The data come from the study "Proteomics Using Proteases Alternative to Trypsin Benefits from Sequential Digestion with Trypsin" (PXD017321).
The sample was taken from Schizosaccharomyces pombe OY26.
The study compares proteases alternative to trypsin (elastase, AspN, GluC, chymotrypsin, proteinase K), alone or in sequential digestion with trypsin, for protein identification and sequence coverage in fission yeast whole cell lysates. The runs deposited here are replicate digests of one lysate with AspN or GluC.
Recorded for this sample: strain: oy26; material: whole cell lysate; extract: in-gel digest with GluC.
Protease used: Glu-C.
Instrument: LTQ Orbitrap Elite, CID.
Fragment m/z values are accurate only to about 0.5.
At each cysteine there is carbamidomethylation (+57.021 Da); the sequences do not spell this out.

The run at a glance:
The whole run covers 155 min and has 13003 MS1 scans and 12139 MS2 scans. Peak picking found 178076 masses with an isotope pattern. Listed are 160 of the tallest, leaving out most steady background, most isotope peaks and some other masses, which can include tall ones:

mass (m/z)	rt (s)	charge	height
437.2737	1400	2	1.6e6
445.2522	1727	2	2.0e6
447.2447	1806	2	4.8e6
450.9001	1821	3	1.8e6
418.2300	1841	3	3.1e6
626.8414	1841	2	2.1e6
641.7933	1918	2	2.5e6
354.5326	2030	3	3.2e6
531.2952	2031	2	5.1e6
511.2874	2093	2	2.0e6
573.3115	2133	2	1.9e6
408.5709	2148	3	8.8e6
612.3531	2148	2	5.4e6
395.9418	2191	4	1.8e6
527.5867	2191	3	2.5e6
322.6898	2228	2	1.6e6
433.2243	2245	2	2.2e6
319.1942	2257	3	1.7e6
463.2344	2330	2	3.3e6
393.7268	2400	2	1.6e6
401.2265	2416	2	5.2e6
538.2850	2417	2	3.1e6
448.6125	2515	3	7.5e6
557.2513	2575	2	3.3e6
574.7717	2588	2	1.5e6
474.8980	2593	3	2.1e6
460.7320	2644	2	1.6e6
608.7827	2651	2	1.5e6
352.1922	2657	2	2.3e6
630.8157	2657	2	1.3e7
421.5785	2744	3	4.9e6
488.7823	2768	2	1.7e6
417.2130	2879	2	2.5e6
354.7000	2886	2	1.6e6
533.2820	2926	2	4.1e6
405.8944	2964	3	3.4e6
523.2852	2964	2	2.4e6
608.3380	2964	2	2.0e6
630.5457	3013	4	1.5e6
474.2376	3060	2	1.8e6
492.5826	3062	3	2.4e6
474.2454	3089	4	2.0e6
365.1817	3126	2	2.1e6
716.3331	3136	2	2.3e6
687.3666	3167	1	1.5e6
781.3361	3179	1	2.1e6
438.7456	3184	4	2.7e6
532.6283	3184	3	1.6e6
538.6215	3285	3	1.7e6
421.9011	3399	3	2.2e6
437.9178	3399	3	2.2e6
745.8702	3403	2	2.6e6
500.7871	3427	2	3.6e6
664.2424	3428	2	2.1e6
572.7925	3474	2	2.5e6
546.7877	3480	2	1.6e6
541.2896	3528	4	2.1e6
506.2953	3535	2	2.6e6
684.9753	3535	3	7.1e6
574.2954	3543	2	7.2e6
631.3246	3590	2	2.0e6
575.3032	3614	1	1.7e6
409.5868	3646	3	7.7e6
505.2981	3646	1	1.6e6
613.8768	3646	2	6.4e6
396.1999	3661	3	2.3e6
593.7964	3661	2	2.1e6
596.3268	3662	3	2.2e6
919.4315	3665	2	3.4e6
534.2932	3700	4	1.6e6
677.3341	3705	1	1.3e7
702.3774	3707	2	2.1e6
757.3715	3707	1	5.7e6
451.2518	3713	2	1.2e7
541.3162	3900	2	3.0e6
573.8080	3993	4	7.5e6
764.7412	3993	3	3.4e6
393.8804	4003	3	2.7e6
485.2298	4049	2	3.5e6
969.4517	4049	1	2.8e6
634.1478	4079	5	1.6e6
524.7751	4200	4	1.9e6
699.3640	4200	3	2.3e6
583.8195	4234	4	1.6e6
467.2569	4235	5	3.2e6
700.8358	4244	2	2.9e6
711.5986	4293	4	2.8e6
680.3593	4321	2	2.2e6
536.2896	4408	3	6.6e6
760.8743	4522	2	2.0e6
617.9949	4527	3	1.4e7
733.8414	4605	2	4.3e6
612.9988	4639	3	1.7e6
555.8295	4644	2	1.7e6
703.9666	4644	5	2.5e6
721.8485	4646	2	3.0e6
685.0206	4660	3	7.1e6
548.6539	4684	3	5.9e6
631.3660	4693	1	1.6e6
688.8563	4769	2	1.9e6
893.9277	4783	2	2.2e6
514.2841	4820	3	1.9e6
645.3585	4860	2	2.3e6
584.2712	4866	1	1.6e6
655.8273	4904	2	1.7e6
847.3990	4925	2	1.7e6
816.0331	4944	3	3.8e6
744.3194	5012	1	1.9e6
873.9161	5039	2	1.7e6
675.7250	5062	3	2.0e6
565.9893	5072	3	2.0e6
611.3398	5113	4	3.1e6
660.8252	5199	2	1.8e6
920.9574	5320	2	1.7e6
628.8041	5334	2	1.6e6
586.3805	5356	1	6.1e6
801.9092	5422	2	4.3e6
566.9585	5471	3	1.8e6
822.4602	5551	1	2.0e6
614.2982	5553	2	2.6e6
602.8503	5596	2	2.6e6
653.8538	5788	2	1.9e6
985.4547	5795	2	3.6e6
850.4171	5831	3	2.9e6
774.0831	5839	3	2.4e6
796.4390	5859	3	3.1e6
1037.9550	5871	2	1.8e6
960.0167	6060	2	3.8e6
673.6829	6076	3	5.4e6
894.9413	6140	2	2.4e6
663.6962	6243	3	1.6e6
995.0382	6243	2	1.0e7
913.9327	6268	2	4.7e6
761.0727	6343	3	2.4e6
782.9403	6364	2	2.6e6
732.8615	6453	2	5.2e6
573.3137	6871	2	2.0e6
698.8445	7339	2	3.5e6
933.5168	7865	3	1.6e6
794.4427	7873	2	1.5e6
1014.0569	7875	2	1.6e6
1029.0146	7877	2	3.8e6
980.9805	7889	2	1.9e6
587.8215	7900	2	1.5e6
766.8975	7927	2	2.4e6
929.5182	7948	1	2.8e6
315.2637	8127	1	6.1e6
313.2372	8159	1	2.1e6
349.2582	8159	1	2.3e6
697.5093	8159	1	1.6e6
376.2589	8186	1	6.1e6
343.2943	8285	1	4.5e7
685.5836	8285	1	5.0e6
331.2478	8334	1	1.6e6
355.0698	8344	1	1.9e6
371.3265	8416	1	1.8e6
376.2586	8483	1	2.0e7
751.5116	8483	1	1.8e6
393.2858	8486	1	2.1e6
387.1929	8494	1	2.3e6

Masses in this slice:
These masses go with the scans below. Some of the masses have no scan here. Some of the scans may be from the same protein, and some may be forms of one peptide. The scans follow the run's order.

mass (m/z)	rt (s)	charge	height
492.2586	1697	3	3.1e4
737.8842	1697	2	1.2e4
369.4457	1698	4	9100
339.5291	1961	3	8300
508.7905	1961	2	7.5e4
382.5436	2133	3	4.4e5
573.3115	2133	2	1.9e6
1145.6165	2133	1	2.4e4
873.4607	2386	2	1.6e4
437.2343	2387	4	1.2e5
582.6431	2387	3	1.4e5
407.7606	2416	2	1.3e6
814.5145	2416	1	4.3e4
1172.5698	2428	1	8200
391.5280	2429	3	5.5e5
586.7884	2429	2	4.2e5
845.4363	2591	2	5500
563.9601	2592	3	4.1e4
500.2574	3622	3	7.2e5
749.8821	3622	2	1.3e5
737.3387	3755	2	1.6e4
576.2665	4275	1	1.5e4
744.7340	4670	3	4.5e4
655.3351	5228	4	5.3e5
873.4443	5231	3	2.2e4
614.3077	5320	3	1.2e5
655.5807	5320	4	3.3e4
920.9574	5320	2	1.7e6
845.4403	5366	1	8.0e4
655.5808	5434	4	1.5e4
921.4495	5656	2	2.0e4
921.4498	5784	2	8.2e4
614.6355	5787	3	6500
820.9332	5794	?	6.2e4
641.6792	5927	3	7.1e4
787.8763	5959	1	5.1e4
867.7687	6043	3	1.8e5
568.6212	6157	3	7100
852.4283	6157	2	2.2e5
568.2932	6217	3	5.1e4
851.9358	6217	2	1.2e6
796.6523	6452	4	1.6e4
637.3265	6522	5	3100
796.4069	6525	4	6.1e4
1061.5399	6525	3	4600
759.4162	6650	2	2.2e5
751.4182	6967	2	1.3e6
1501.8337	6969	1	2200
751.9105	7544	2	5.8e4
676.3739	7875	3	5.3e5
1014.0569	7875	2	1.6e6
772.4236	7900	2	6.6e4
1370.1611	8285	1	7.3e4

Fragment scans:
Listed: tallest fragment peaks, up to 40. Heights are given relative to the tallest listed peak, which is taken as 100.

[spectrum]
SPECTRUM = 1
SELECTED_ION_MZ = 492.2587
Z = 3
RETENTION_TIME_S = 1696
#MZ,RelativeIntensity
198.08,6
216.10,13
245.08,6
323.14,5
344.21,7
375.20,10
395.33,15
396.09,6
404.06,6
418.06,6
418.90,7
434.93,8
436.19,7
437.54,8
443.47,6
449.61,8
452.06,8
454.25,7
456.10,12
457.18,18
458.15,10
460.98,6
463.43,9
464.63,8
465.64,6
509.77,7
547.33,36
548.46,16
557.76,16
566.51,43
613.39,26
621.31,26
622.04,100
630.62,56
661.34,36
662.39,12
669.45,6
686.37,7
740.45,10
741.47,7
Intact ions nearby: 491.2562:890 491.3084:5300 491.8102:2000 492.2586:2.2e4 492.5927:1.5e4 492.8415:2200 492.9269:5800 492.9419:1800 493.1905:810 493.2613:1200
ID: SKQLNDKNATARE
Probability correct: 0.99
Other candidates: none found
From: Elongation factor 3 (tef3, O94489)
Assignments: 198.08 b2-H2O, 216.10 b2, 344.21 b3, 375.20 y3, 395.33 y7^2, 457.18 b4, 463.43 y12^3, 509.77 y9^2, 547.33 y5, 548.46 y5+i, 557.76 y10-NH3^2 or y10-H2O^2, 566.51 y10^2, 621.31 y11-H2O^2, 630.62 y11^2, 661.34 y6, 662.39 y6+i, 686.37 b6

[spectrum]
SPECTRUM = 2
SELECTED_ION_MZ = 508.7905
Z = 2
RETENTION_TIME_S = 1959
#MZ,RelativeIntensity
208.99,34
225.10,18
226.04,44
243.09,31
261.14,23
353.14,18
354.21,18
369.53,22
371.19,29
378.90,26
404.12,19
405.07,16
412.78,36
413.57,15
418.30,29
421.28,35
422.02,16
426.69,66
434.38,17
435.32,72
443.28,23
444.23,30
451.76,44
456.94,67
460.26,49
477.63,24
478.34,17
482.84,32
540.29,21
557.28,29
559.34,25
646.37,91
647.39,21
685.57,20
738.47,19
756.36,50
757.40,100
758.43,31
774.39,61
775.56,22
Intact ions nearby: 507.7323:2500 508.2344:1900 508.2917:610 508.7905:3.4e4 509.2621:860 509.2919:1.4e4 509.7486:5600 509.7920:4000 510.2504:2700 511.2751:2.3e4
ID: NKQSVKALE
Probability correct: 0.99
Other candidates: none found
From: Elongation factor 3 (tef3, O94489)
Assignments: 225.10 b2-H2O, 243.09 b2, 261.14 y2, 353.14 b3-H2O, 354.21 b3-NH3, 371.19 b3, 378.90 b7^2 or y7-H2O^2, 435.32 b8^2, 451.76 y8^2, 460.26 y4, 540.29 b5-NH3, 557.28 b5, 559.34 y5, 646.37 y6, 647.39 y6+i, 738.47 b7-H2O, 756.36 b7, 774.39 y7, 775.56 y7+i

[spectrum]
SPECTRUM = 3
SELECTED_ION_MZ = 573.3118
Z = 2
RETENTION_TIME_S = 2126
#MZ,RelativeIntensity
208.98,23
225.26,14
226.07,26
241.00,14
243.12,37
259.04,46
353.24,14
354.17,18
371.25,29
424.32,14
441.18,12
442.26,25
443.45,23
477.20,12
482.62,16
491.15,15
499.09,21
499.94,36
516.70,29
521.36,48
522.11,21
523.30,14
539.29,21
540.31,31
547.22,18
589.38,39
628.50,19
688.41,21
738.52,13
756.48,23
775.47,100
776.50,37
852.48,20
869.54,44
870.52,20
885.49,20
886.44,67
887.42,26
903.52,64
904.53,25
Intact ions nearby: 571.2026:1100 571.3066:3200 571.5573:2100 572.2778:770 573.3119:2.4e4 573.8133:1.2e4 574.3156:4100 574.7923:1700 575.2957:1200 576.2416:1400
Relative to scan 2, the neutral mass is about 129.04 Da heavier. The peaks in common include that scan's b2, b3 and b7. Shifted by that mass, divided by the ion's charge: scan 2's b8^2 to 499.94 (b9^2 here), y4 to 589.38 (y5 here), y5 to 688.41 (y6 here), y6 to 775.47 (y7 here), y7 to 903.52 (y8 here).
ID: NKQSVKALEE
Probability correct: 0.99
Other candidates: none found
From: Elongation factor 3 (tef3, O94489)
Assignments: 225.26 b2-H2O, 226.07 b2-NH3, 243.12 b2, 353.24 b3-H2O, 354.17 b3-NH3, 371.25 b3, 441.18 b4-NH3, 499.94 b9^2, 539.29 b5-H2O, 540.31 b5-NH3, 589.38 y5, 688.41 y6, 738.52 b7-H2O, 756.48 b7, 775.47 y7, 776.50 y7+i, 852.48 b8-NH3, 869.54 b8, 870.52 b8+i, 885.49 y8-H2O, 886.44 y8-NH3, 887.42 y8-NH3+i, 903.52 y8, 904.53 y8+i

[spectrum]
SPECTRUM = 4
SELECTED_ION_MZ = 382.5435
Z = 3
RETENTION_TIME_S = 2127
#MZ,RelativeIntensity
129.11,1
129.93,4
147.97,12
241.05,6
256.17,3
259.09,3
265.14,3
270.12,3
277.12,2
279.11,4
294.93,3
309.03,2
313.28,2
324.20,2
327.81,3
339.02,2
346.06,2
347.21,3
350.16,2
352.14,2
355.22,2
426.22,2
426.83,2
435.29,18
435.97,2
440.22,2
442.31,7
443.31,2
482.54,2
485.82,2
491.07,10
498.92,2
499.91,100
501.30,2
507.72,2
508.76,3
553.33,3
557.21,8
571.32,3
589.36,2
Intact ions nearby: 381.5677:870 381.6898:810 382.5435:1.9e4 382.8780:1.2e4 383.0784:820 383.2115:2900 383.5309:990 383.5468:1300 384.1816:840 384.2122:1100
Compared with scan 2, the neutral mass is about 129.04 Da heavier. Shared peaks include scan 2's b5 and b8^2. Moved by the same mass: scan 2's y4 to 589.36 (y5 here).
ID: NKQSVKALEE
Probability correct: 0.90
Other candidates: none found
From: Elongation factor 3 (tef3, O94489)
Assignments: 147.97 y1, 259.09 y2-H2O, 279.11 b5^2, 435.29 b8^2, 491.07 b9-H2O^2 or b9-NH3^2, 499.91 b9^2, 557.21 b5, 589.36 y5

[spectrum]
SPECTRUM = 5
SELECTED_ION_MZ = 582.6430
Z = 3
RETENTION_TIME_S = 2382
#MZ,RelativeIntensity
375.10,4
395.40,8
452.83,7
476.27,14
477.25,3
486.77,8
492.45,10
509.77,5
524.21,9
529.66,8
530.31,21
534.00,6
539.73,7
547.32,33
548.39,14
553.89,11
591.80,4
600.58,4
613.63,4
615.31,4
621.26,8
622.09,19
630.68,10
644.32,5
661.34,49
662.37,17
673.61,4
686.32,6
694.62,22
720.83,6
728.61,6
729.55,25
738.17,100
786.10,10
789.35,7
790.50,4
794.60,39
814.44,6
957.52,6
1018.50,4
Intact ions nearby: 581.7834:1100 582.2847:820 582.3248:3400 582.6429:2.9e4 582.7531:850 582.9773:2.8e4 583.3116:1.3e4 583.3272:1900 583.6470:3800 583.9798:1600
Relative to scan 1, this peptide measures about 271.15 Da heavier. The peaks in common include that scan's y3, y5, y6, y7^2, y9^2 and y11^2. Moved by the same mass, divided by the ion's charge: scan 1's b3 to 615.31 (b6 here), b6 to 957.52 (b9 here), y12^3 to 553.89 (y15^3 here).
ID: SAISKQLNDKNATARE
Probability correct: 0.99
Other candidates: none found
From: Elongation factor 3 (tef3, O94489)
Assignments: 375.10 y3, 395.40 y7^2, 452.83 y8^2, 476.27 y4, 477.25 y4+i, 492.45 y13^3, 509.77 y9^2, 530.31 y5-NH3 or y14^3, 547.32 y5, 548.39 y5+i, 553.89 y15^3, 600.58 b11^2, 615.31 b6, 630.68 y11^2, 644.32 y6-NH3, 661.34 y6, 662.37 y6+i, 694.62 y12^2, 738.17 y13^2, 789.35 y7, 790.50 y7+i, 794.60 y14^2, 957.52 b9, 1018.50 y9

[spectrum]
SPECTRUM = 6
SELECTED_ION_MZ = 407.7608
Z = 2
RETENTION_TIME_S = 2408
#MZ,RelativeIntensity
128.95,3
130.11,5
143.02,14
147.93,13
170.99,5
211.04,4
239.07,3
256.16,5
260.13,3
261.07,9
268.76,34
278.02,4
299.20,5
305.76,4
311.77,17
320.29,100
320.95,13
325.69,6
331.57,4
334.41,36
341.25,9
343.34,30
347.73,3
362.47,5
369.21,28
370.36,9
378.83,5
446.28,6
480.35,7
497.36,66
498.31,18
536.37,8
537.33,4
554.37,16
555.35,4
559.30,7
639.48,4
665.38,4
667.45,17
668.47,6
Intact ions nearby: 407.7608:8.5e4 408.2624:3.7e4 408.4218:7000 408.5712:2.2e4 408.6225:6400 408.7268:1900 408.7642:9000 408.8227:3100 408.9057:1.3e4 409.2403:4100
ID: RVLKGLE
Probability correct: 0.99
Other candidates: none found
From: Elongation factor 3 (tef3, O94489)
Assignments: 130.11 y1-H2O, 147.93 y1, 239.07 b2-NH3, 256.16 b2, 261.07 y2, 334.41 b6^2, 341.25 a3, 369.21 b3, 370.36 b3+i, 446.28 y4, 480.35 b4-NH3, 497.36 b4, 498.31 b4+i, 536.37 b5-H2O, 554.37 b5, 555.35 b5+i, 559.30 y5, 639.48 a6, 667.45 b6, 668.47 b6+i

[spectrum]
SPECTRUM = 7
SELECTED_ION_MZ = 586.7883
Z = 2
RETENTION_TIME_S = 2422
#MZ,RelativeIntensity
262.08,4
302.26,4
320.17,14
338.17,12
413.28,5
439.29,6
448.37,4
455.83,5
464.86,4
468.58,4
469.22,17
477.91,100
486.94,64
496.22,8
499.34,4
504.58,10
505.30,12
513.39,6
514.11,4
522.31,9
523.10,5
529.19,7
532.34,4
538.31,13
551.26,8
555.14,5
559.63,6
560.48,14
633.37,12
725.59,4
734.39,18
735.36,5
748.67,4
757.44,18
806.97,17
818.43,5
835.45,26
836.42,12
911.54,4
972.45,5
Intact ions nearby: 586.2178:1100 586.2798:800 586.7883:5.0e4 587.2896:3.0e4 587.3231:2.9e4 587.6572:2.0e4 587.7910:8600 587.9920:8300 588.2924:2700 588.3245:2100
ID: SIHTTGKWNE
Probability correct: 0.99
Other candidates: none found
From: Elongation factor 3 (tef3, O94489)
Assignments: 262.08 y2, 320.17 b3-H2O, 338.17 b3, 439.29 b4, 448.37 y3, 477.91 y8-H2O^2, 486.94 y8^2, 522.31 b5-H2O, 633.37 y5, 734.39 y6, 735.36 y6+i, 818.43 y7-NH3, 835.45 y7, 836.42 y7+i, 911.54 b8, 972.45 y8

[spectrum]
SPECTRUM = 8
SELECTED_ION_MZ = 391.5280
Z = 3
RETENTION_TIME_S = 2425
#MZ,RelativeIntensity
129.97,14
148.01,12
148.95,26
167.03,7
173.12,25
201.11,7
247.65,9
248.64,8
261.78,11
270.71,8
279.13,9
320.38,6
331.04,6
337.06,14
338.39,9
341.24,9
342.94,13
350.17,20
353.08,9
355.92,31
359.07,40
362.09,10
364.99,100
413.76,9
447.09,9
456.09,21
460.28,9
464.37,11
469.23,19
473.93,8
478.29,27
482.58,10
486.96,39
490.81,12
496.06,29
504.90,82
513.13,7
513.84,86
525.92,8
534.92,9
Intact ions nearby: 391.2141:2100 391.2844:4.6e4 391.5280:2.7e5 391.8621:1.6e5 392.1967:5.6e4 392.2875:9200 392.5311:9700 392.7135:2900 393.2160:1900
ID: SIHTTGKWNE
Probability correct: 0.99
Other candidates: none found
From: Elongation factor 3 (tef3, O94489)
Assignments: 148.01 y1, 173.12 a2, 201.11 b2, 270.71 b5^2, 486.96 y8^2, 513.13 b9^2

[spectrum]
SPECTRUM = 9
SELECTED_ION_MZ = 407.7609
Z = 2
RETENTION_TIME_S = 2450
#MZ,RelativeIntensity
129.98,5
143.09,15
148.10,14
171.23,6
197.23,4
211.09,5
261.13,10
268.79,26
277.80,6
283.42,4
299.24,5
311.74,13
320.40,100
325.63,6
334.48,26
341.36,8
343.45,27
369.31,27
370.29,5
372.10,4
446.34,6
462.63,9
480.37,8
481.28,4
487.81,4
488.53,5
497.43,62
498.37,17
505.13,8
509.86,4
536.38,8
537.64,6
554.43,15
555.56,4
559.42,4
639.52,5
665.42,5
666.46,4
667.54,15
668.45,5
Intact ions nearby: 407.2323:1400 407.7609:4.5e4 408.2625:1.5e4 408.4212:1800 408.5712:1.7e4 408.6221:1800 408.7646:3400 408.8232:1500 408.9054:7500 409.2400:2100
The same precursor as scan 6. The peaks in common include scan 6's b4, b5, b6, b6^2, y1, y2, y4 and y5.
ID: RVLKGLE
Probability correct: 0.99
Other candidates: none found
From: Elongation factor 3 (tef3, O94489)
Assignments: 148.10 y1, 261.13 y2, 334.48 b6^2, 341.36 a3, 369.31 b3, 370.29 b3+i, 446.34 y4, 480.37 b4-NH3, 497.43 b4, 498.37 b4+i, 536.38 b5-H2O, 554.43 b5, 555.56 b5+i, 559.42 y5, 639.52 a6, 667.54 b6, 668.45 b6+i

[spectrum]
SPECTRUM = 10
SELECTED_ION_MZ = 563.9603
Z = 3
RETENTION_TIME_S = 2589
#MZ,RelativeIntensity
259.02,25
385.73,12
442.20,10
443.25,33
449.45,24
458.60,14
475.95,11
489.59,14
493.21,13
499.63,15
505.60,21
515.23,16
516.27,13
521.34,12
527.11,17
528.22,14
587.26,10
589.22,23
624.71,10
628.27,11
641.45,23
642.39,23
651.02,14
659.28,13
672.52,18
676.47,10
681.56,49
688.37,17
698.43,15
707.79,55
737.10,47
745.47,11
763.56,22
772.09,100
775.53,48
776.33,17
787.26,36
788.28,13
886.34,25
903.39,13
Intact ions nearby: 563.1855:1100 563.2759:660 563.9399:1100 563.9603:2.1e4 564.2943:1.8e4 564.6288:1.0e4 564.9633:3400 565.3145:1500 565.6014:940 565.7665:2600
Compared with scan 3, this peptide measures about 544.25 Da heavier. Recurring here: scan 3's y5, y6, y7 and y8. Shifted by that mass, divided by the ion's charge: that scan's b2 to 787.26 (b7 here), b9^2 to 772.09 (b14^2 here).
ID: [Acetyl]-SAKSENKQSVKALEE
Probability correct: 0.99
Other candidates: none found
From: Elongation factor 3 (tef3, O94489)
Assignments: 259.02 y2-H2O, 443.25 y8-H2O^2 or y4-H2O, 458.60 b8^2, 527.11 b5-H2O, 589.22 y5, 651.02 b12^2, 659.28 b6, 681.56 y12^2, 688.37 y6, 698.43 b13-H2O^2, 707.79 b13^2, 745.47 y13^2, 772.09 b14^2, 775.53 y7, 776.33 y7+i, 787.26 b7, 788.28 b7+i, 903.39 y8

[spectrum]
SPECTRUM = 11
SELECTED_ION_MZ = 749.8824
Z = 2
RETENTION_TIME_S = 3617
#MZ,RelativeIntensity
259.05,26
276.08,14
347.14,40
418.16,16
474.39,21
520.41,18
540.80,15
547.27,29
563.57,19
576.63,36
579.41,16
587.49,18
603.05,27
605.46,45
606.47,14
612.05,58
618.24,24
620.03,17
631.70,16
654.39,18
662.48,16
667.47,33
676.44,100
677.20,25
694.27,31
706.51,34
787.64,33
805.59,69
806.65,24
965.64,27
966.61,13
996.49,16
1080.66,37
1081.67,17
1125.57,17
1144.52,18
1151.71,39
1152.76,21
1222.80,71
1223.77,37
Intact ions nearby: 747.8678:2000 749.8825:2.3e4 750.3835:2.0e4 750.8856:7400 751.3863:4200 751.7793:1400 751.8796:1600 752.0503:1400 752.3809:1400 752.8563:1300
ID: LLKHLTVCDAAEE
Probability correct: 0.99
Other candidates: none found
From: Elongation factor 3 (tef3, O94489)
Assignments: 474.39 b4-H2O, 576.63 b10^2, 587.49 b5-H2O, 605.46 b5, 606.47 b5+i, 612.05 b11^2, 676.44 b12^2, 694.27 y6, 706.51 b6, 787.64 b7-H2O, 805.59 b7, 806.65 b7+i, 965.64 b8, 966.61 b8+i, 1080.66 b9, 1081.67 b9+i, 1144.52 y10, 1151.71 b10, 1152.76 b10+i, 1222.80 b11, 1223.77 b11+i

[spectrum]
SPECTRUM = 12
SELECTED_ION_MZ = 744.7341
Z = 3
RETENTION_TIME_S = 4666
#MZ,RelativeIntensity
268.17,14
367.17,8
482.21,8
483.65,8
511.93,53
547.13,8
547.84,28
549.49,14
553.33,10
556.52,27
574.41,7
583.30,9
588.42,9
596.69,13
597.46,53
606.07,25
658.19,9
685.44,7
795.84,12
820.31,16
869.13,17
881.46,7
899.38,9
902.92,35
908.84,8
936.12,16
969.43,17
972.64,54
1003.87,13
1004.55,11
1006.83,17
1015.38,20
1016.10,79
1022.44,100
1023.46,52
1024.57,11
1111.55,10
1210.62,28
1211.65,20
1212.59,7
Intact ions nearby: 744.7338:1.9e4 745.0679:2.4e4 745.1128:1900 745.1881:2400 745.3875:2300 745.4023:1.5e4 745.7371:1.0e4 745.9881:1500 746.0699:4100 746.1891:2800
ID: no peptide assigned

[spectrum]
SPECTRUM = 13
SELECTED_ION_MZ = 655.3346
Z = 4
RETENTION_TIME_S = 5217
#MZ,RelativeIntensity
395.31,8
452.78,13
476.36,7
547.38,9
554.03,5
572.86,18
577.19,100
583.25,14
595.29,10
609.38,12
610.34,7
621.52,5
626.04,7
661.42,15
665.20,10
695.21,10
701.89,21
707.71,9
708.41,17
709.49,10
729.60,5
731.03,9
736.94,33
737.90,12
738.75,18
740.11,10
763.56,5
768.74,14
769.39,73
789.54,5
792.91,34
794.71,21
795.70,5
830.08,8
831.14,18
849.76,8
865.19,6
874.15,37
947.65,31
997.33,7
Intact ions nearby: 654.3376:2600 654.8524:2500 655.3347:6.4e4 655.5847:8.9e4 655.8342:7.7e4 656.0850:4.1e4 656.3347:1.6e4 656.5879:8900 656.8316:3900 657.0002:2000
Compared with scan 5, this peptide measures about 872.40 Da heavier. Recurring here: scan 5's y4, y5, y6, y7, y8^2 and y14^2.
ID: QDAPSQVFSAISKQLNDKNATARE
Probability correct: 0.99
Other candidates: none found
From: Elongation factor 3 (tef3, O94489)
Assignments: 452.78 y8^2, 476.36 y4, 547.38 y5, 609.38 b6-H2O, 661.42 y6, 707.71 y19^3, 708.41 b7-H2O, 768.74 y21^3, 789.54 y7, 794.71 y14^2, 830.08 y15^2, 831.14 y23^3

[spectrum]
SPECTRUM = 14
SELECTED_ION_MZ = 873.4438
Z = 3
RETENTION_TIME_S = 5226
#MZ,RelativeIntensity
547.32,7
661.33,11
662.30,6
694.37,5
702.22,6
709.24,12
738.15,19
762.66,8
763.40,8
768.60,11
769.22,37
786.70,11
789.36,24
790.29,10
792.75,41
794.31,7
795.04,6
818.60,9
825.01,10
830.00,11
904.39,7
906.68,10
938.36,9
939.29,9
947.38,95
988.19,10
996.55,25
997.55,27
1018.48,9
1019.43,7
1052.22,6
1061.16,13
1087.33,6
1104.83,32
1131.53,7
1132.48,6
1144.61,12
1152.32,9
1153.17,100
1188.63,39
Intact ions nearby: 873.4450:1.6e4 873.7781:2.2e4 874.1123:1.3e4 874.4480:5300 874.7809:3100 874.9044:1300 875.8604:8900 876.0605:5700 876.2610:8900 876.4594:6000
The same neutral mass as scan 13, at another charge and at about the same time. Shared peaks include scan 13's y5, y6, y7, y14^2, y15^2 and y21^3.
ID: QDAPSQVFSAISKQLNDKNATARE
Probability correct: 0.99
Other candidates: none found
From: Elongation factor 3 (tef3, O94489)
Assignments: 547.32 y5, 661.33 y6, 662.30 y6+i, 694.37 y12^2, 709.24 b7-NH3 or b20-H2O^3, 738.15 y13^2, 769.22 y21^3, 789.36 y7, 790.29 y7+i, 792.75 y22^3, 794.31 y14^2, 830.00 y15^2, 904.39 y8, 906.68 b17-H2O^2, 947.38 y17^2, 996.55 y18^2, 1018.48 y9, 1019.43 y9+i, 1131.53 y10, 1132.48 y10+i, 1144.61 b11

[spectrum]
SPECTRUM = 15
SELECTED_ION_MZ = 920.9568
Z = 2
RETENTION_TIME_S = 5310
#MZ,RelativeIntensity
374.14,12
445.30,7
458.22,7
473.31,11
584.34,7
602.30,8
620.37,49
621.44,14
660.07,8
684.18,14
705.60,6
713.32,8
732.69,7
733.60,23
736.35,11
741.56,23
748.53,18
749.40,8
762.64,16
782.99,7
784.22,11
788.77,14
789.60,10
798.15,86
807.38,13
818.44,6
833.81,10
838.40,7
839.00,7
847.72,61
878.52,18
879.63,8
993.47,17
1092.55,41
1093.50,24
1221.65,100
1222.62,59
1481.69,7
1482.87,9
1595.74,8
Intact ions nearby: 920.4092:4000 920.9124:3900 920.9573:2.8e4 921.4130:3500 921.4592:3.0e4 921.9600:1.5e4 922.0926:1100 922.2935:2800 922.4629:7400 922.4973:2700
ID: AVANHGSVAADVEPYLVE
Probability correct: 0.99
Other candidates: none found
From: Elongation factor 3 (tef3, O94489)
Assignments: 602.30 y5-H2O, 620.37 y5, 621.44 y5+i, 660.07 b14^2, 736.35 b8, 741.56 b15^2, 749.40 y6, 798.15 b16^2, 807.38 b9, 838.40 b17-H2O^2, 847.72 b17^2, 878.52 b10, 879.63 b10+i, 993.47 b11, 1092.55 b12, 1093.50 b12+i, 1221.65 b13, 1222.62 b13+i, 1481.69 b15

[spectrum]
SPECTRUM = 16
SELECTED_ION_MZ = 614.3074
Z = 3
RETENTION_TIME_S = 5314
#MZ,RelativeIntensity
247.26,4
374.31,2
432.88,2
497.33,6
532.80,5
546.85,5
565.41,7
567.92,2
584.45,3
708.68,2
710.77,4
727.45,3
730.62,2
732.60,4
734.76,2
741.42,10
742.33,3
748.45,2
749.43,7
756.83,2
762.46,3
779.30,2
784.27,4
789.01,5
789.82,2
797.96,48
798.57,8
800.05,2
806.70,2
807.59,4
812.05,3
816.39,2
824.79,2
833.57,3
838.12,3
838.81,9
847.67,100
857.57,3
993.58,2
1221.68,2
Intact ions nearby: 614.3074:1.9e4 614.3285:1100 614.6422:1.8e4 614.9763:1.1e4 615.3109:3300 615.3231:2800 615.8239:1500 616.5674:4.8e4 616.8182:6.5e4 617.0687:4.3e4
The same neutral mass as scan 15, at another charge and at about the same time. The peaks in common include that scan's b9, b11, b13, b15^2, b16^2, b17^2 and y6.
ID: AVANHGSVAADVEPYLVE
Probability correct: 0.90
Other candidates: none found
From: Elongation factor 3 (tef3, O94489)
Assignments: 247.26 y2, 497.33 b11^2, 546.85 b12^2, 741.42 b15^2, 749.43 y6, 789.01 b16-H2O^2, 797.96 b16^2, 807.59 b9, 838.81 b17-H2O^2, 847.67 b17^2, 993.58 b11, 1221.68 b13

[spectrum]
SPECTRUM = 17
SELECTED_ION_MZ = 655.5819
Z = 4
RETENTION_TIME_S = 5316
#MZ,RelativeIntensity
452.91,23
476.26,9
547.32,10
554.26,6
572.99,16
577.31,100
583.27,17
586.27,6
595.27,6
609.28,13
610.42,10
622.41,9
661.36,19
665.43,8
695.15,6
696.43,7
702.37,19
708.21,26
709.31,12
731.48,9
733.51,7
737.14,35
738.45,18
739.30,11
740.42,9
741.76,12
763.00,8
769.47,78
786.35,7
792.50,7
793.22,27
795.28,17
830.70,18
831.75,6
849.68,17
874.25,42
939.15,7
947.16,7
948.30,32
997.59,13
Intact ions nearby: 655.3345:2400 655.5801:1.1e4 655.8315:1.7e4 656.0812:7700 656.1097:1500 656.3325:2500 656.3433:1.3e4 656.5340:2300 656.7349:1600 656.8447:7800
Against scan 14, the neutral mass is about 0.99 Da heavier. The peaks in common include scan 14's y5, y6, y13^2 and y21^3.
ID: QDAPSQVFSAISKQLN[Deamidated]DKNATARE
Probability correct: 0.70
Other candidates: QDAPSQVFSAISKQ[Deamidated]LNDKNATARE, probability 0.15; QDAPSQVFSAISKQLNDKN[Deamidated]ATARE, probability 0.10
The doubt is over which residue is modified.
From: Elongation factor 3 (tef3, O94489)
Assignments for the leading candidate: 452.91 y8^2, 476.26 y4, 547.32 y5, 554.26 y15^3, 583.27 y16^3, 609.28 b6-H2O, 661.36 y6, 695.15 y12^2, 737.14 y20^3, 738.45 y13^2, 769.47 y21^3, 795.28 y14^2, 830.70 y15^2, 849.68 b16-H2O^2, 874.25 y16^2

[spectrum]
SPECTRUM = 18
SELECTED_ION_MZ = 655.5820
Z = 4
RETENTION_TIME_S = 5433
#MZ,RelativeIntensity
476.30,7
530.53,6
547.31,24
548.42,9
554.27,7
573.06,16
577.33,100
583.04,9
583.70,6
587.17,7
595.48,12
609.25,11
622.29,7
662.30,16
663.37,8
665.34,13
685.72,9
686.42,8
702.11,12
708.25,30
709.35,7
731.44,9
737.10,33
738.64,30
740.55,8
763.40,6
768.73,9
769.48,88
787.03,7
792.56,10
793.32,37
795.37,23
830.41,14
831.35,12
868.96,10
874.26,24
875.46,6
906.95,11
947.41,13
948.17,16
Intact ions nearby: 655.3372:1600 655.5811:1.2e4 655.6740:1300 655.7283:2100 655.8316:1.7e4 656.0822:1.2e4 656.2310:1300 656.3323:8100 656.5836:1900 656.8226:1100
Against scan 14, the neutral mass is about 0.99 Da heavier. Shared peaks include scan 14's y5, y13^2, y15^2, y17^2 and y21^3.
ID: QDAPSQVFSAISKQLNDKN[Deamidated]ATARE
Probability correct: 0.85
Other candidates: QDAPSQVFSAISKQLN[Deamidated]DKNATARE, probability 0.05
The doubt is over which residue is modified.
From: Elongation factor 3 (tef3, O94489)
Assignments for the leading candidate: 476.30 y4, 547.31 y5, 548.42 y5+i, 554.27 y15^3, 609.25 b6-H2O, 662.30 y6, 663.37 y6+i, 665.34 y18^3, 737.10 y20^3, 738.64 y13^2, 769.48 y21^3, 795.37 y14^2, 830.41 y15^2, 874.26 y16^2, 947.41 y17^2

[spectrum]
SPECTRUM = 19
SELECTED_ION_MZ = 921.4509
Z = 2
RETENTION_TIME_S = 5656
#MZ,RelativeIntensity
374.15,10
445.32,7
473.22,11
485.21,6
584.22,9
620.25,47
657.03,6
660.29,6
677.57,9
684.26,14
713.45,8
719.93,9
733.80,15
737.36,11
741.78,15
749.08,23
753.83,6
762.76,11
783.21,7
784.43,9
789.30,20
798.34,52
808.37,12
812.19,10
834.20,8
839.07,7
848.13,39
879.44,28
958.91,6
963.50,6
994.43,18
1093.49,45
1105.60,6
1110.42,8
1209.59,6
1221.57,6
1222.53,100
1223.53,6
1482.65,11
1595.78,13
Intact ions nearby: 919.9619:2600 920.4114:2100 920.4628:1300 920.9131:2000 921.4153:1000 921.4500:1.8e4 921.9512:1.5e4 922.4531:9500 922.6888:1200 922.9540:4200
Against scan 16, this peptide measures about 0.99 Da heavier. Shared peaks include that scan's b15^2, b16^2 and b17^2.
ID: AVAN[Deamidated]HGSVAADVEPYLVE
Probability correct: 0.85
Other candidates: none found
From: Elongation factor 3 (tef3, O94489)
Assignments: 620.25 y5 or b7-H2O, 660.29 b14^2, 737.36 b8, 741.78 b15^2, 798.34 b16^2, 808.37 b9, 848.13 b17^2, 879.44 b10, 963.50 y8, 994.43 b11, 1093.49 b12, 1105.60 y10, 1222.53 b13, 1223.53 b13+i, 1482.65 b15, 1595.78 b16

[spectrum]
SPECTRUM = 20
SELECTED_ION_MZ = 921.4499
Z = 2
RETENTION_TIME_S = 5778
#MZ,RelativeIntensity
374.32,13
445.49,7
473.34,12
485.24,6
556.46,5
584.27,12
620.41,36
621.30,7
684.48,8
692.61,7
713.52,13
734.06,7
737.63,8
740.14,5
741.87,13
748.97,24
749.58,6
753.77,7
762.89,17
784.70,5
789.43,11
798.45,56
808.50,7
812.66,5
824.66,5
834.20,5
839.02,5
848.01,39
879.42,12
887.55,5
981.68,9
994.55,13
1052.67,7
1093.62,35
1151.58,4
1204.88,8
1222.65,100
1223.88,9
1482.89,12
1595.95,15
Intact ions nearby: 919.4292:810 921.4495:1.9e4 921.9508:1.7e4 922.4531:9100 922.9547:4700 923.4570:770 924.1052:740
The same precursor as scan 19, but 2 min later. Shared peaks include that scan's b11, b12, b13, b15, b15^2, b16, b16^2 and b17^2.
ID: AVAN[Deamidated]HGSVAADVEPYLVE
Probability correct: 0.85
Other candidates: none found
From: Elongation factor 3 (tef3, O94489)
Assignments: 620.41 y5, 737.63 b8, 741.87 b15^2, 749.58 y6, 789.43 b16-H2O^2, 798.45 b16^2, 808.50 b9, 848.01 b17^2, 879.42 b10, 994.55 b11, 1093.62 b12, 1204.88 y11, 1222.65 b13, 1482.89 b15, 1595.95 b16

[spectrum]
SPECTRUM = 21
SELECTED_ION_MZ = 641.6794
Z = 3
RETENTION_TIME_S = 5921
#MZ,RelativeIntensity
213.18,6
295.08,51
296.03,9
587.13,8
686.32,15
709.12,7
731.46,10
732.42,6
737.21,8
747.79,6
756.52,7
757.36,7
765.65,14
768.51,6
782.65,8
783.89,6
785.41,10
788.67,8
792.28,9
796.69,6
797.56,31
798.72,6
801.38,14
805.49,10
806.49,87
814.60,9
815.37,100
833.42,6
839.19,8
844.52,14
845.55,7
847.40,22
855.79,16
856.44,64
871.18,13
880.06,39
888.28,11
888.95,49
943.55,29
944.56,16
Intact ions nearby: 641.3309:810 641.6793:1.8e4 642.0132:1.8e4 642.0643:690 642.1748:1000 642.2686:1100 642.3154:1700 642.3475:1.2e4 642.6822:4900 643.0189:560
ID: no confident match

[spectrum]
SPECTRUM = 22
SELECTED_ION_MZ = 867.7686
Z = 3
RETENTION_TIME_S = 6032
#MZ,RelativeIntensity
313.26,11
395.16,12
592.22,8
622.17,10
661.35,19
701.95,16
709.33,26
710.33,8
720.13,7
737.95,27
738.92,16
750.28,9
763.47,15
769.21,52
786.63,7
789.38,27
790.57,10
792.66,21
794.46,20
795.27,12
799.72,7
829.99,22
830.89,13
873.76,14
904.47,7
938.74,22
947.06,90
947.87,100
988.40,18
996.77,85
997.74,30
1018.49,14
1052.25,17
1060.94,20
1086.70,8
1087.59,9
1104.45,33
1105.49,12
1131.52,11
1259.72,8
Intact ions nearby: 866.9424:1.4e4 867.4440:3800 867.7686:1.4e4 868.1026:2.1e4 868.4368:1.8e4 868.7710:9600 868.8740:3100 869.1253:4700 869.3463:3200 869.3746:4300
Relative to scan 13, the neutral mass is about 17.03 Da lighter. The peaks in common include scan 13's y6, y7, y14^2, y15^2 and y21^3.
ID: [Gln->pyro-Glu]-QDAPSQVFSAISKQLNDKNATARE
Probability correct: 0.99
Other candidates: none found
From: Elongation factor 3 (tef3, O94489)
Assignments: 395.16 b4, 592.22 b6-H2O, 661.35 y6, 709.33 b7, 710.33 b7+i, 737.95 y13^2, 769.21 y21^3, 789.38 y7, 790.57 y7+i, 792.66 b15^2 or y22^3, 794.46 y14^2, 829.99 y15^2, 873.76 y16^2, 904.47 y8, 947.06 y17^2, 996.77 y18^2, 1018.49 y9, 1060.94 y19^2, 1104.45 y20^2, 1131.52 y10, 1259.72 y11

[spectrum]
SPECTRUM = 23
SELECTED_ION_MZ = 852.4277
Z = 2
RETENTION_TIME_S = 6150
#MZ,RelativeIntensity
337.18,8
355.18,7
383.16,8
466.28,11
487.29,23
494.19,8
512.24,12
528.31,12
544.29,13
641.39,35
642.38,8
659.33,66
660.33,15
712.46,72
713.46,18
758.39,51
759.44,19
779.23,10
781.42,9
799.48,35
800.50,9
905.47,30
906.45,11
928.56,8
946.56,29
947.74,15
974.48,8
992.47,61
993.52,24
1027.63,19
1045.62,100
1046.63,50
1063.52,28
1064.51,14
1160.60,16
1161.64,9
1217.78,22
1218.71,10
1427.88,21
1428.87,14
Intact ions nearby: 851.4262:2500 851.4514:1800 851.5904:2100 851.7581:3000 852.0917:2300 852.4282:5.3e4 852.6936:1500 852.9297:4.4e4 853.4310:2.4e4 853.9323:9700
ID: ADAAKALASFVN[Deamidated]GPIEE
Probability correct: 0.99
Other candidates: none found
From: Elongation factor 3 (tef3, O94489)
Assignments: 487.29 y4, 528.31 b6, 544.29 y5, 641.39 b7, 659.33 y6, 660.33 y6+i, 712.46 b8, 713.46 b8+i, 758.39 y7, 759.44 y7+i, 779.23 b16^2, 781.42 b9-H2O, 799.48 b9, 800.50 b9+i, 905.47 y8, 906.45 y8+i, 928.56 b10-H2O, 946.56 b10, 947.74 b10+i, 974.48 y9-H2O, 992.47 y9, 993.52 y9+i, 1027.63 b11-H2O, 1045.62 b11, 1046.63 b11+i, 1063.52 y10, 1064.51 y10+i, 1160.60 b12, 1161.64 b12+i, 1217.78 b13, 1218.71 b13+i, 1427.88 b15, 1428.87 b15+i

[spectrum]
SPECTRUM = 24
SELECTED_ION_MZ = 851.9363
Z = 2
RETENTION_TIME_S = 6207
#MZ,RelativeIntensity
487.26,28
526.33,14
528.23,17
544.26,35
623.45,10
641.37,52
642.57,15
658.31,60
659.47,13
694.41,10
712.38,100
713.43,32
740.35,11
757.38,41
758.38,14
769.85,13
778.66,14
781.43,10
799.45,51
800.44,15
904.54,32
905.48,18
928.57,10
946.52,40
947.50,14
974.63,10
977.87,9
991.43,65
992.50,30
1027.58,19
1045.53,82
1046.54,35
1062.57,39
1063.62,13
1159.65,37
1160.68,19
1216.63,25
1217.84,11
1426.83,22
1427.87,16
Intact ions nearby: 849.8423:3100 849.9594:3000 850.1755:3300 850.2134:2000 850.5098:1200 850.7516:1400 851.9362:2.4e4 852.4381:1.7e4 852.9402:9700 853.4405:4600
Against scan 23, this peptide measures about 0.98 Da lighter. Shared peaks include that scan's b6, b7, b8, b9, b10, b11, y4 and y5.
ID: ADAAKALASFVNGPIEE
Probability correct: 0.99
Other candidates: none found
From: Elongation factor 3 (tef3, O94489)
Assignments: 487.26 y4, 526.33 y5-H2O, 528.23 b6, 544.26 y5, 623.45 b7-H2O, 641.37 b7, 642.57 b7+i, 658.31 y6, 659.47 y6+i, 694.41 b8-H2O, 712.38 b8, 713.43 b8+i, 740.35 y7-NH3, 757.38 y7, 758.38 y7+i, 778.66 b16^2, 781.43 b9-H2O, 799.45 b9, 800.44 b9+i, 904.54 y8, 905.48 y8+i, 928.57 b10-H2O, 946.52 b10, 947.50 b10+i, 991.43 y9, 992.50 y9+i, 1027.58 b11-H2O, 1045.53 b11, 1046.54 b11+i, 1062.57 y10, 1063.62 y10+i, 1159.65 b12, 1160.68 b12+i, 1216.63 b13, 1426.83 b15, 1427.87 b15+i

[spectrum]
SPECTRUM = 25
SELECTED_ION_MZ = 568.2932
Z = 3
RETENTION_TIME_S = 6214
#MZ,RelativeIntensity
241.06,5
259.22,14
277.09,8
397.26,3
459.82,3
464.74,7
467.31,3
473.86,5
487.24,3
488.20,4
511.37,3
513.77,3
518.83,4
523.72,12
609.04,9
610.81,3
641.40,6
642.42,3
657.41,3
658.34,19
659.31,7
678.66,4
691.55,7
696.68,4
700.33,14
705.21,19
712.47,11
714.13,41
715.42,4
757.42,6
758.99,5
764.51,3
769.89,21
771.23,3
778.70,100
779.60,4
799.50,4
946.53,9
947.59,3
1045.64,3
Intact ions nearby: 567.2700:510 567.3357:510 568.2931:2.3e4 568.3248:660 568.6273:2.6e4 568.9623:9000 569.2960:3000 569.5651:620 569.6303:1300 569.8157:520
The same neutral mass as scan 24, at another charge and at about the same time. Recurring here: scan 24's b8, b9, b10, b11, b16^2, y4, y6 and y7.
ID: ADAAKALASFVNGPIEE
Probability correct: 0.99
Other candidates: none found
From: Elongation factor 3 (tef3, O94489)
Assignments: 259.22 y2-H2O, 277.09 y2, 464.74 b10-H2O^2, 473.86 b10^2, 487.24 y4, 511.37 b6-NH3, 523.72 b11^2, 609.04 b13^2, 641.40 b7, 642.42 b7+i, 657.41 b14^2, 658.34 y6, 659.31 y6+i, 705.21 b15-H2O^2, 712.47 b8, 714.13 b15^2, 757.42 y7, 758.99 y15^2, 769.89 b16-NH3^2 or b16-H2O^2, 778.70 b16^2, 799.50 b9, 946.53 b10, 947.59 b10+i, 1045.64 b11

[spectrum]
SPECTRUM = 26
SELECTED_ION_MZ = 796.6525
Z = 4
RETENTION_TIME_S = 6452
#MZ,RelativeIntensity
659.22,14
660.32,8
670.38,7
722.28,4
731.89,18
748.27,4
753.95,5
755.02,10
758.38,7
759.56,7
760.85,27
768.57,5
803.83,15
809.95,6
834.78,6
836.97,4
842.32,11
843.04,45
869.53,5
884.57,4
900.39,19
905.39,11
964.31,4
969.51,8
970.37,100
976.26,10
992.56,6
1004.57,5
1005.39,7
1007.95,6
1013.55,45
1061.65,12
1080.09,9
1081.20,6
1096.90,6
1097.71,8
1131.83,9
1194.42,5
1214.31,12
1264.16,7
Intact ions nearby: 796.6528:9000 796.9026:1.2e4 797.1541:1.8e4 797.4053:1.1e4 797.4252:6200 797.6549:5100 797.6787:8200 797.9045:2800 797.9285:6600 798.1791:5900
Against scan 23, the neutral mass is about 1479.74 Da heavier. Shared peaks include scan 23's y6, y7, y8 and y9.
ID: LLKHLTVCDAAEEADAAKALASFVN[Deamidated]GPIEE
Probability correct: 0.80
Other candidates: none found
From: Elongation factor 3 (tef3, O94489), if the peptide is right
Assignments: 659.22 y6, 758.38 y7, 759.56 y15^2, 869.53 b16^2, 905.39 y8, 992.56 y9, 1004.57 b19^2

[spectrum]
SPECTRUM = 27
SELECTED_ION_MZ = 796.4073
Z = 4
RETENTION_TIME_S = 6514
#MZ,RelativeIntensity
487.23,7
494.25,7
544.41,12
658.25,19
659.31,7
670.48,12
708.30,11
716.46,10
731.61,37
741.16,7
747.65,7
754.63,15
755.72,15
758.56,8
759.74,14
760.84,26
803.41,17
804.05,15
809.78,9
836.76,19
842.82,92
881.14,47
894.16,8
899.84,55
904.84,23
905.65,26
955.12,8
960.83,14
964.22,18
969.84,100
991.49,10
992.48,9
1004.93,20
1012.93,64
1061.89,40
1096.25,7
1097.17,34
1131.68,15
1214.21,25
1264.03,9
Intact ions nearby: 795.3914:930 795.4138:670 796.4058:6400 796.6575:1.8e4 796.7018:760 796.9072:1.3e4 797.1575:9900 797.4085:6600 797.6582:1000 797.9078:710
Against scan 24, the neutral mass is about 1479.74 Da heavier. The peaks in common include scan 24's y4, y5, y6 and y9.
ID: LLKHLTVCDAAEEADAAKALASFVNGPIEE
Probability correct: 0.90
Other candidates: none found
From: Elongation factor 3 (tef3, O94489)
Assignments: 487.23 y4, 544.41 y5, 658.25 y6, 659.31 y6+i, 670.48 b19^3, 731.61 b21^3, 741.16 b13^2, 760.84 b22^3, 809.78 b23^3, 842.82 b24^3, 899.84 b26^3, 904.84 b17^2 or y8, 991.49 y9, 1004.93 b19^2, 1012.93 b29^3

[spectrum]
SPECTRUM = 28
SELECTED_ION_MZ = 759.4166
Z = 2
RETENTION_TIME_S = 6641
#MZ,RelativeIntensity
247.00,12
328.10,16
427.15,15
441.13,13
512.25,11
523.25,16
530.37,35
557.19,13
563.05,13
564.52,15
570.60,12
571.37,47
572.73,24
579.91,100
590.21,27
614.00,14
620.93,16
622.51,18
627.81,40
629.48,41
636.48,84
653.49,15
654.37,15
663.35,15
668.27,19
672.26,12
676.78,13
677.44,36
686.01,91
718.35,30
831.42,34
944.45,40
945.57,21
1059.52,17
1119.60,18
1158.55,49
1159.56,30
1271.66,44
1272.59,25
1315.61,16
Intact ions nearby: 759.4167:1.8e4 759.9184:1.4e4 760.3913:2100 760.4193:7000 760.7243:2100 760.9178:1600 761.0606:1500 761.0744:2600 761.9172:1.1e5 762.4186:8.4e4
ID: KM[Oxidation]NSLQLLDVLVE
Probability correct: 0.99
Other candidates: none found
From: Elongation factor 3 (tef3, O94489)
Assignments: 247.00 y2, 441.13 y4-H2O, 530.37 b9^2, 579.91 b10^2, 590.21 b5, 636.48 b11^2, 686.01 b12^2, 718.35 b6, 831.42 b7, 944.45 b8, 945.57 b8+i, 1059.52 b9, 1158.55 b10, 1159.56 b10+i, 1271.66 b11, 1272.59 b11+i

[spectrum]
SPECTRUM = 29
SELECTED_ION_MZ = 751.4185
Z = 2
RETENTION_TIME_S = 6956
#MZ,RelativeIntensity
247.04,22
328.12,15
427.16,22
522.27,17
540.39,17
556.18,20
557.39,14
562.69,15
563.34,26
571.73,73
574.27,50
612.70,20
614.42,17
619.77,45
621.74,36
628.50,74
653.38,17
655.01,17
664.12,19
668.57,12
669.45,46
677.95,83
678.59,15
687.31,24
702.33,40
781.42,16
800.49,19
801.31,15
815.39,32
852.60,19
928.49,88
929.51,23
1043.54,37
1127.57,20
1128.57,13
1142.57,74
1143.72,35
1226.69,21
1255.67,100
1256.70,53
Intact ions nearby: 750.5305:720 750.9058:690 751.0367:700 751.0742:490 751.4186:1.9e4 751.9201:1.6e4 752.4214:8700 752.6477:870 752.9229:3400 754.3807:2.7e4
Against scan 28, the neutral mass is about 16.00 Da lighter. The peaks in common include scan 28's y2. Shifted by that mass, divided by the ion's charge: scan 28's b6 to 702.33, b7 to 815.39, b9 to 1043.54, b9^2 to 522.27, b10 to 1142.57.
ID: KMNSLQLLDVLVE
Probability correct: 0.99
Other candidates: none found
From: Elongation factor 3 (tef3, O94489)
Assignments: 247.04 y2, 522.27 b9^2, 556.18 b5-H2O or y5-H2O, 571.73 b10^2, 574.27 y5 or b5, 628.50 b11^2, 677.95 b12^2, 687.31 y6, 702.33 b6, 800.49 y7, 815.39 b7, 928.49 y8, 929.51 y8+i, 1043.54 b9, 1128.57 y10, 1142.57 b10, 1143.72 b10+i, 1255.67 b11, 1256.70 b11+i

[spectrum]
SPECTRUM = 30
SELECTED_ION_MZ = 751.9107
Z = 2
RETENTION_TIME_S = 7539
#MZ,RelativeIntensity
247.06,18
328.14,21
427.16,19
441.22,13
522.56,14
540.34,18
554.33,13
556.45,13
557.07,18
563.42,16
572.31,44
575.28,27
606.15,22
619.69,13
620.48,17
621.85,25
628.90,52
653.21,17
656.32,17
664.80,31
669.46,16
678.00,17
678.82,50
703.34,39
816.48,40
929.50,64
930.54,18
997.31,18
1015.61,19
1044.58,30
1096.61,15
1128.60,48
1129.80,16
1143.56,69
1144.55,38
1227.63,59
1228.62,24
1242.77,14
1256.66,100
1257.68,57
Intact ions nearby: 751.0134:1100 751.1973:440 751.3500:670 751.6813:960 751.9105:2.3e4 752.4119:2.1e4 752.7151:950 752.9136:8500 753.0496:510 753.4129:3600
Compared with scan 29, this peptide measures about 0.98 Da heavier. The peaks in common include scan 29's b11^2, y2 and y10.
ID: KMN[Deamidated]SLQLLDVLVE
Probability correct: 0.85
Other candidates: none found
From: Elongation factor 3 (tef3, O94489)
Assignments: 247.06 y2, 441.22 y4-H2O, 572.31 b10^2, 575.28 b5, 628.90 b11^2, 669.46 y6-H2O or b12-H2O^2, 703.34 b6, 816.48 b7, 929.50 b8, 930.54 b8+i, 1044.58 b9, 1128.60 y10, 1143.56 b10, 1144.55 b10+i, 1256.66 b11, 1257.68 b11+i

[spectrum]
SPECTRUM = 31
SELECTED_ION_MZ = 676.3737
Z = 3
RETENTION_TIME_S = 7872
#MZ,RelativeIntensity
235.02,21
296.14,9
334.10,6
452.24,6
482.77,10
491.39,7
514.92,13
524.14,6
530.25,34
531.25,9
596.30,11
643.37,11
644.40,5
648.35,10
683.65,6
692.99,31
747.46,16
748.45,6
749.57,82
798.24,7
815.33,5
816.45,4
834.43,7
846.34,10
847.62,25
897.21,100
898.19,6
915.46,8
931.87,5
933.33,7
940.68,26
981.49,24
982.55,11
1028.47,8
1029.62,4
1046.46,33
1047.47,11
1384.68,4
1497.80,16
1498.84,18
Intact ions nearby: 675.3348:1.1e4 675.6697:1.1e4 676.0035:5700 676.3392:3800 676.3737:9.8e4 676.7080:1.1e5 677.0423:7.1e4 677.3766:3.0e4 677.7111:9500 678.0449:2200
ID: VAPSQLSYSLPQIIPVVSE
Probability correct: 0.99
Other candidates: none found
From: Elongation factor 3 (tef3, O94489)
Assignments: 235.02 y2, 334.10 y3, 514.92 b10-H2O^2, 530.25 y5, 531.25 y5+i, 596.30 b6, 643.37 y6, 644.40 y6+i, 692.99 b13^2, 749.57 b14^2, 846.34 b8, 847.62 b16^2, 897.21 b17^2, 915.46 b9-H2O, 933.33 b9, 940.68 b18^2, 981.49 y9, 982.55 y9+i, 1028.47 b10-H2O, 1029.62 b10-H2O+i, 1046.46 b10, 1047.47 b10+i, 1384.68 b13, 1497.80 b14, 1498.84 b14+i

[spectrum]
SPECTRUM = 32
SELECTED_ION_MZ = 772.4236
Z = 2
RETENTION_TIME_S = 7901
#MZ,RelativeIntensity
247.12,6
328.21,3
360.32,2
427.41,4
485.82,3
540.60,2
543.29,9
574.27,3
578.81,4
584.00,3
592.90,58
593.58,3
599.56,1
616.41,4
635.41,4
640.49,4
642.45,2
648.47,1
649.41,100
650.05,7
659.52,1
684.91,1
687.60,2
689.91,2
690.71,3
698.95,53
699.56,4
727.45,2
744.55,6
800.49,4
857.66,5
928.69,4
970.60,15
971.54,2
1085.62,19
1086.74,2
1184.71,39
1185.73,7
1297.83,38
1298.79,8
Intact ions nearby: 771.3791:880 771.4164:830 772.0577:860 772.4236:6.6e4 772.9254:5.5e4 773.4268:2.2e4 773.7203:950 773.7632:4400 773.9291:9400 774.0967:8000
Compared with scan 28, the neutral mass is about 26.01 Da heavier. Recurring here: scan 28's y2. Shifted by that mass: that scan's b5 to 616.41, b6 to 744.55, b7 to 857.66, b8 to 970.60, b9 to 1085.62.
ID: [Delta:H(2)C(2)]-KM[Oxidation]NSLQLLDVLVE
Probability correct: 0.70
Other candidates: none found
From: Elongation factor 3 (tef3, O94489), if the peptide is right
Assignments: 247.12 y2, 360.32 y3, 543.29 b9^2, 574.27 y5, 592.90 b10^2, 616.41 b5, 649.41 b11^2, 687.60 y6, 698.95 b12^2, 727.45 b6-NH3, 744.55 b6, 800.49 y7, 857.66 b7, 928.69 y8, 970.60 b8, 971.54 b8+i, 1085.62 b9, 1086.74 b9+i, 1184.71 b10, 1185.73 b10+i, 1297.83 b11, 1298.79 b11+i

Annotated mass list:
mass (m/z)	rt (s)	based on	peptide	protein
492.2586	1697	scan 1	SKQLNDKNATARE	tef3
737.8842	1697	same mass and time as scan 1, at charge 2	SKQLNDKNATARE	tef3
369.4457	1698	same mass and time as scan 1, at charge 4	SKQLNDKNATARE	tef3
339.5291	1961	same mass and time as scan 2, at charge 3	NKQSVKALE	tef3
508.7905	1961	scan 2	NKQSVKALE	tef3
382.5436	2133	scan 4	NKQSVKALEE	tef3
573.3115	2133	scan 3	NKQSVKALEE	tef3
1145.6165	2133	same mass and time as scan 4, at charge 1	NKQSVKALEE	tef3
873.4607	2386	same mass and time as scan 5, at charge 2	SAISKQLNDKNATARE	tef3
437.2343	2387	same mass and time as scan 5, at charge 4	SAISKQLNDKNATARE	tef3
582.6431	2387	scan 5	SAISKQLNDKNATARE	tef3
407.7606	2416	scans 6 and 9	RVLKGLE	tef3
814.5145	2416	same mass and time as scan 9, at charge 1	RVLKGLE	tef3
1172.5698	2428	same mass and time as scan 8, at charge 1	SIHTTGKWNE	tef3
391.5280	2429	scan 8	SIHTTGKWNE	tef3
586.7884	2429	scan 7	SIHTTGKWNE	tef3
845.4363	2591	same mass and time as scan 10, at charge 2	[Acetyl]-SAKSENKQSVKALEE	tef3
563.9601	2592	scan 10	[Acetyl]-SAKSENKQSVKALEE	tef3
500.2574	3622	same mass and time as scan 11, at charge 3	LLKHLTVCDAAEE	tef3
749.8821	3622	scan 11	LLKHLTVCDAAEE	tef3
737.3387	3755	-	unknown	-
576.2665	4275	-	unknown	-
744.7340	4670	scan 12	unknown	-
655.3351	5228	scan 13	QDAPSQVFSAISKQLNDKNATARE	tef3
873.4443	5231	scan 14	QDAPSQVFSAISKQLNDKNATARE	tef3
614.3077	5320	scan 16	AVANHGSVAADVEPYLVE	tef3
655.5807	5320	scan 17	QDAPSQVFSAISKQLN[Deamidated]DKNATARE (site uncertain)	tef3
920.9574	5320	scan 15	AVANHGSVAADVEPYLVE	tef3
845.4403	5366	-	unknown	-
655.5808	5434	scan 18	QDAPSQVFSAISKQLNDKN[Deamidated]ATARE (site uncertain)	tef3
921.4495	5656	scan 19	AVAN[Deamidated]HGSVAADVEPYLVE	tef3
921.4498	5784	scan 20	AVAN[Deamidated]HGSVAADVEPYLVE	tef3
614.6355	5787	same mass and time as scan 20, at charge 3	AVAN[Deamidated]HGSVAADVEPYLVE	tef3
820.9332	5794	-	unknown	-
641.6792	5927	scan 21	unknown	-
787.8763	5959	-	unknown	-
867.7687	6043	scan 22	[Gln->pyro-Glu]-QDAPSQVFSAISKQLNDKNATARE	tef3
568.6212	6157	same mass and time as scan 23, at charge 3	ADAAKALASFVN[Deamidated]GPIEE	tef3
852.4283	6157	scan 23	ADAAKALASFVN[Deamidated]GPIEE	tef3
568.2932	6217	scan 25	ADAAKALASFVNGPIEE	tef3
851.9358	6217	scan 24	ADAAKALASFVNGPIEE	tef3
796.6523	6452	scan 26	LLKHLTVCDAAEEADAAKALASFVN[Deamidated]GPIEE (uncertain)	tef3, if the peptide is right
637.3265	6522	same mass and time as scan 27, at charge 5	LLKHLTVCDAAEEADAAKALASFVNGPIEE	tef3
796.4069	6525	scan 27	LLKHLTVCDAAEEADAAKALASFVNGPIEE	tef3
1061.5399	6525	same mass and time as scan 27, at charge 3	LLKHLTVCDAAEEADAAKALASFVNGPIEE	tef3
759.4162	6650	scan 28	KM[Oxidation]NSLQLLDVLVE	tef3
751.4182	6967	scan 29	KMNSLQLLDVLVE	tef3
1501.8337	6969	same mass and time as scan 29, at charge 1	KMNSLQLLDVLVE	tef3
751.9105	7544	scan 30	KMN[Deamidated]SLQLLDVLVE	tef3
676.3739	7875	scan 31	VAPSQLSYSLPQIIPVVSE	tef3
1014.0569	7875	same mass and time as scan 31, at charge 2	VAPSQLSYSLPQIIPVVSE	tef3
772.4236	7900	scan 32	[Delta:H(2)C(2)]-KM[Oxidation]NSLQLLDVLVE (uncertain)	tef3, if the peptide is right
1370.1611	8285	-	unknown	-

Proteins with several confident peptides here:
- Scans 1, 2, 3, 4, 5, 6, 7, 8, 9, 10, 11, 13, 14, 15, 16, 17, 18, 19, 20, 22, 23, 24, 25, 27, 28, 29, 30 and 31: 14 peptides of Elongation factor 3 (tef3, O94489). These scans cover residues 2-95 and 141-182 of its 1047 residues. Scans 26 and 32 may belong here too.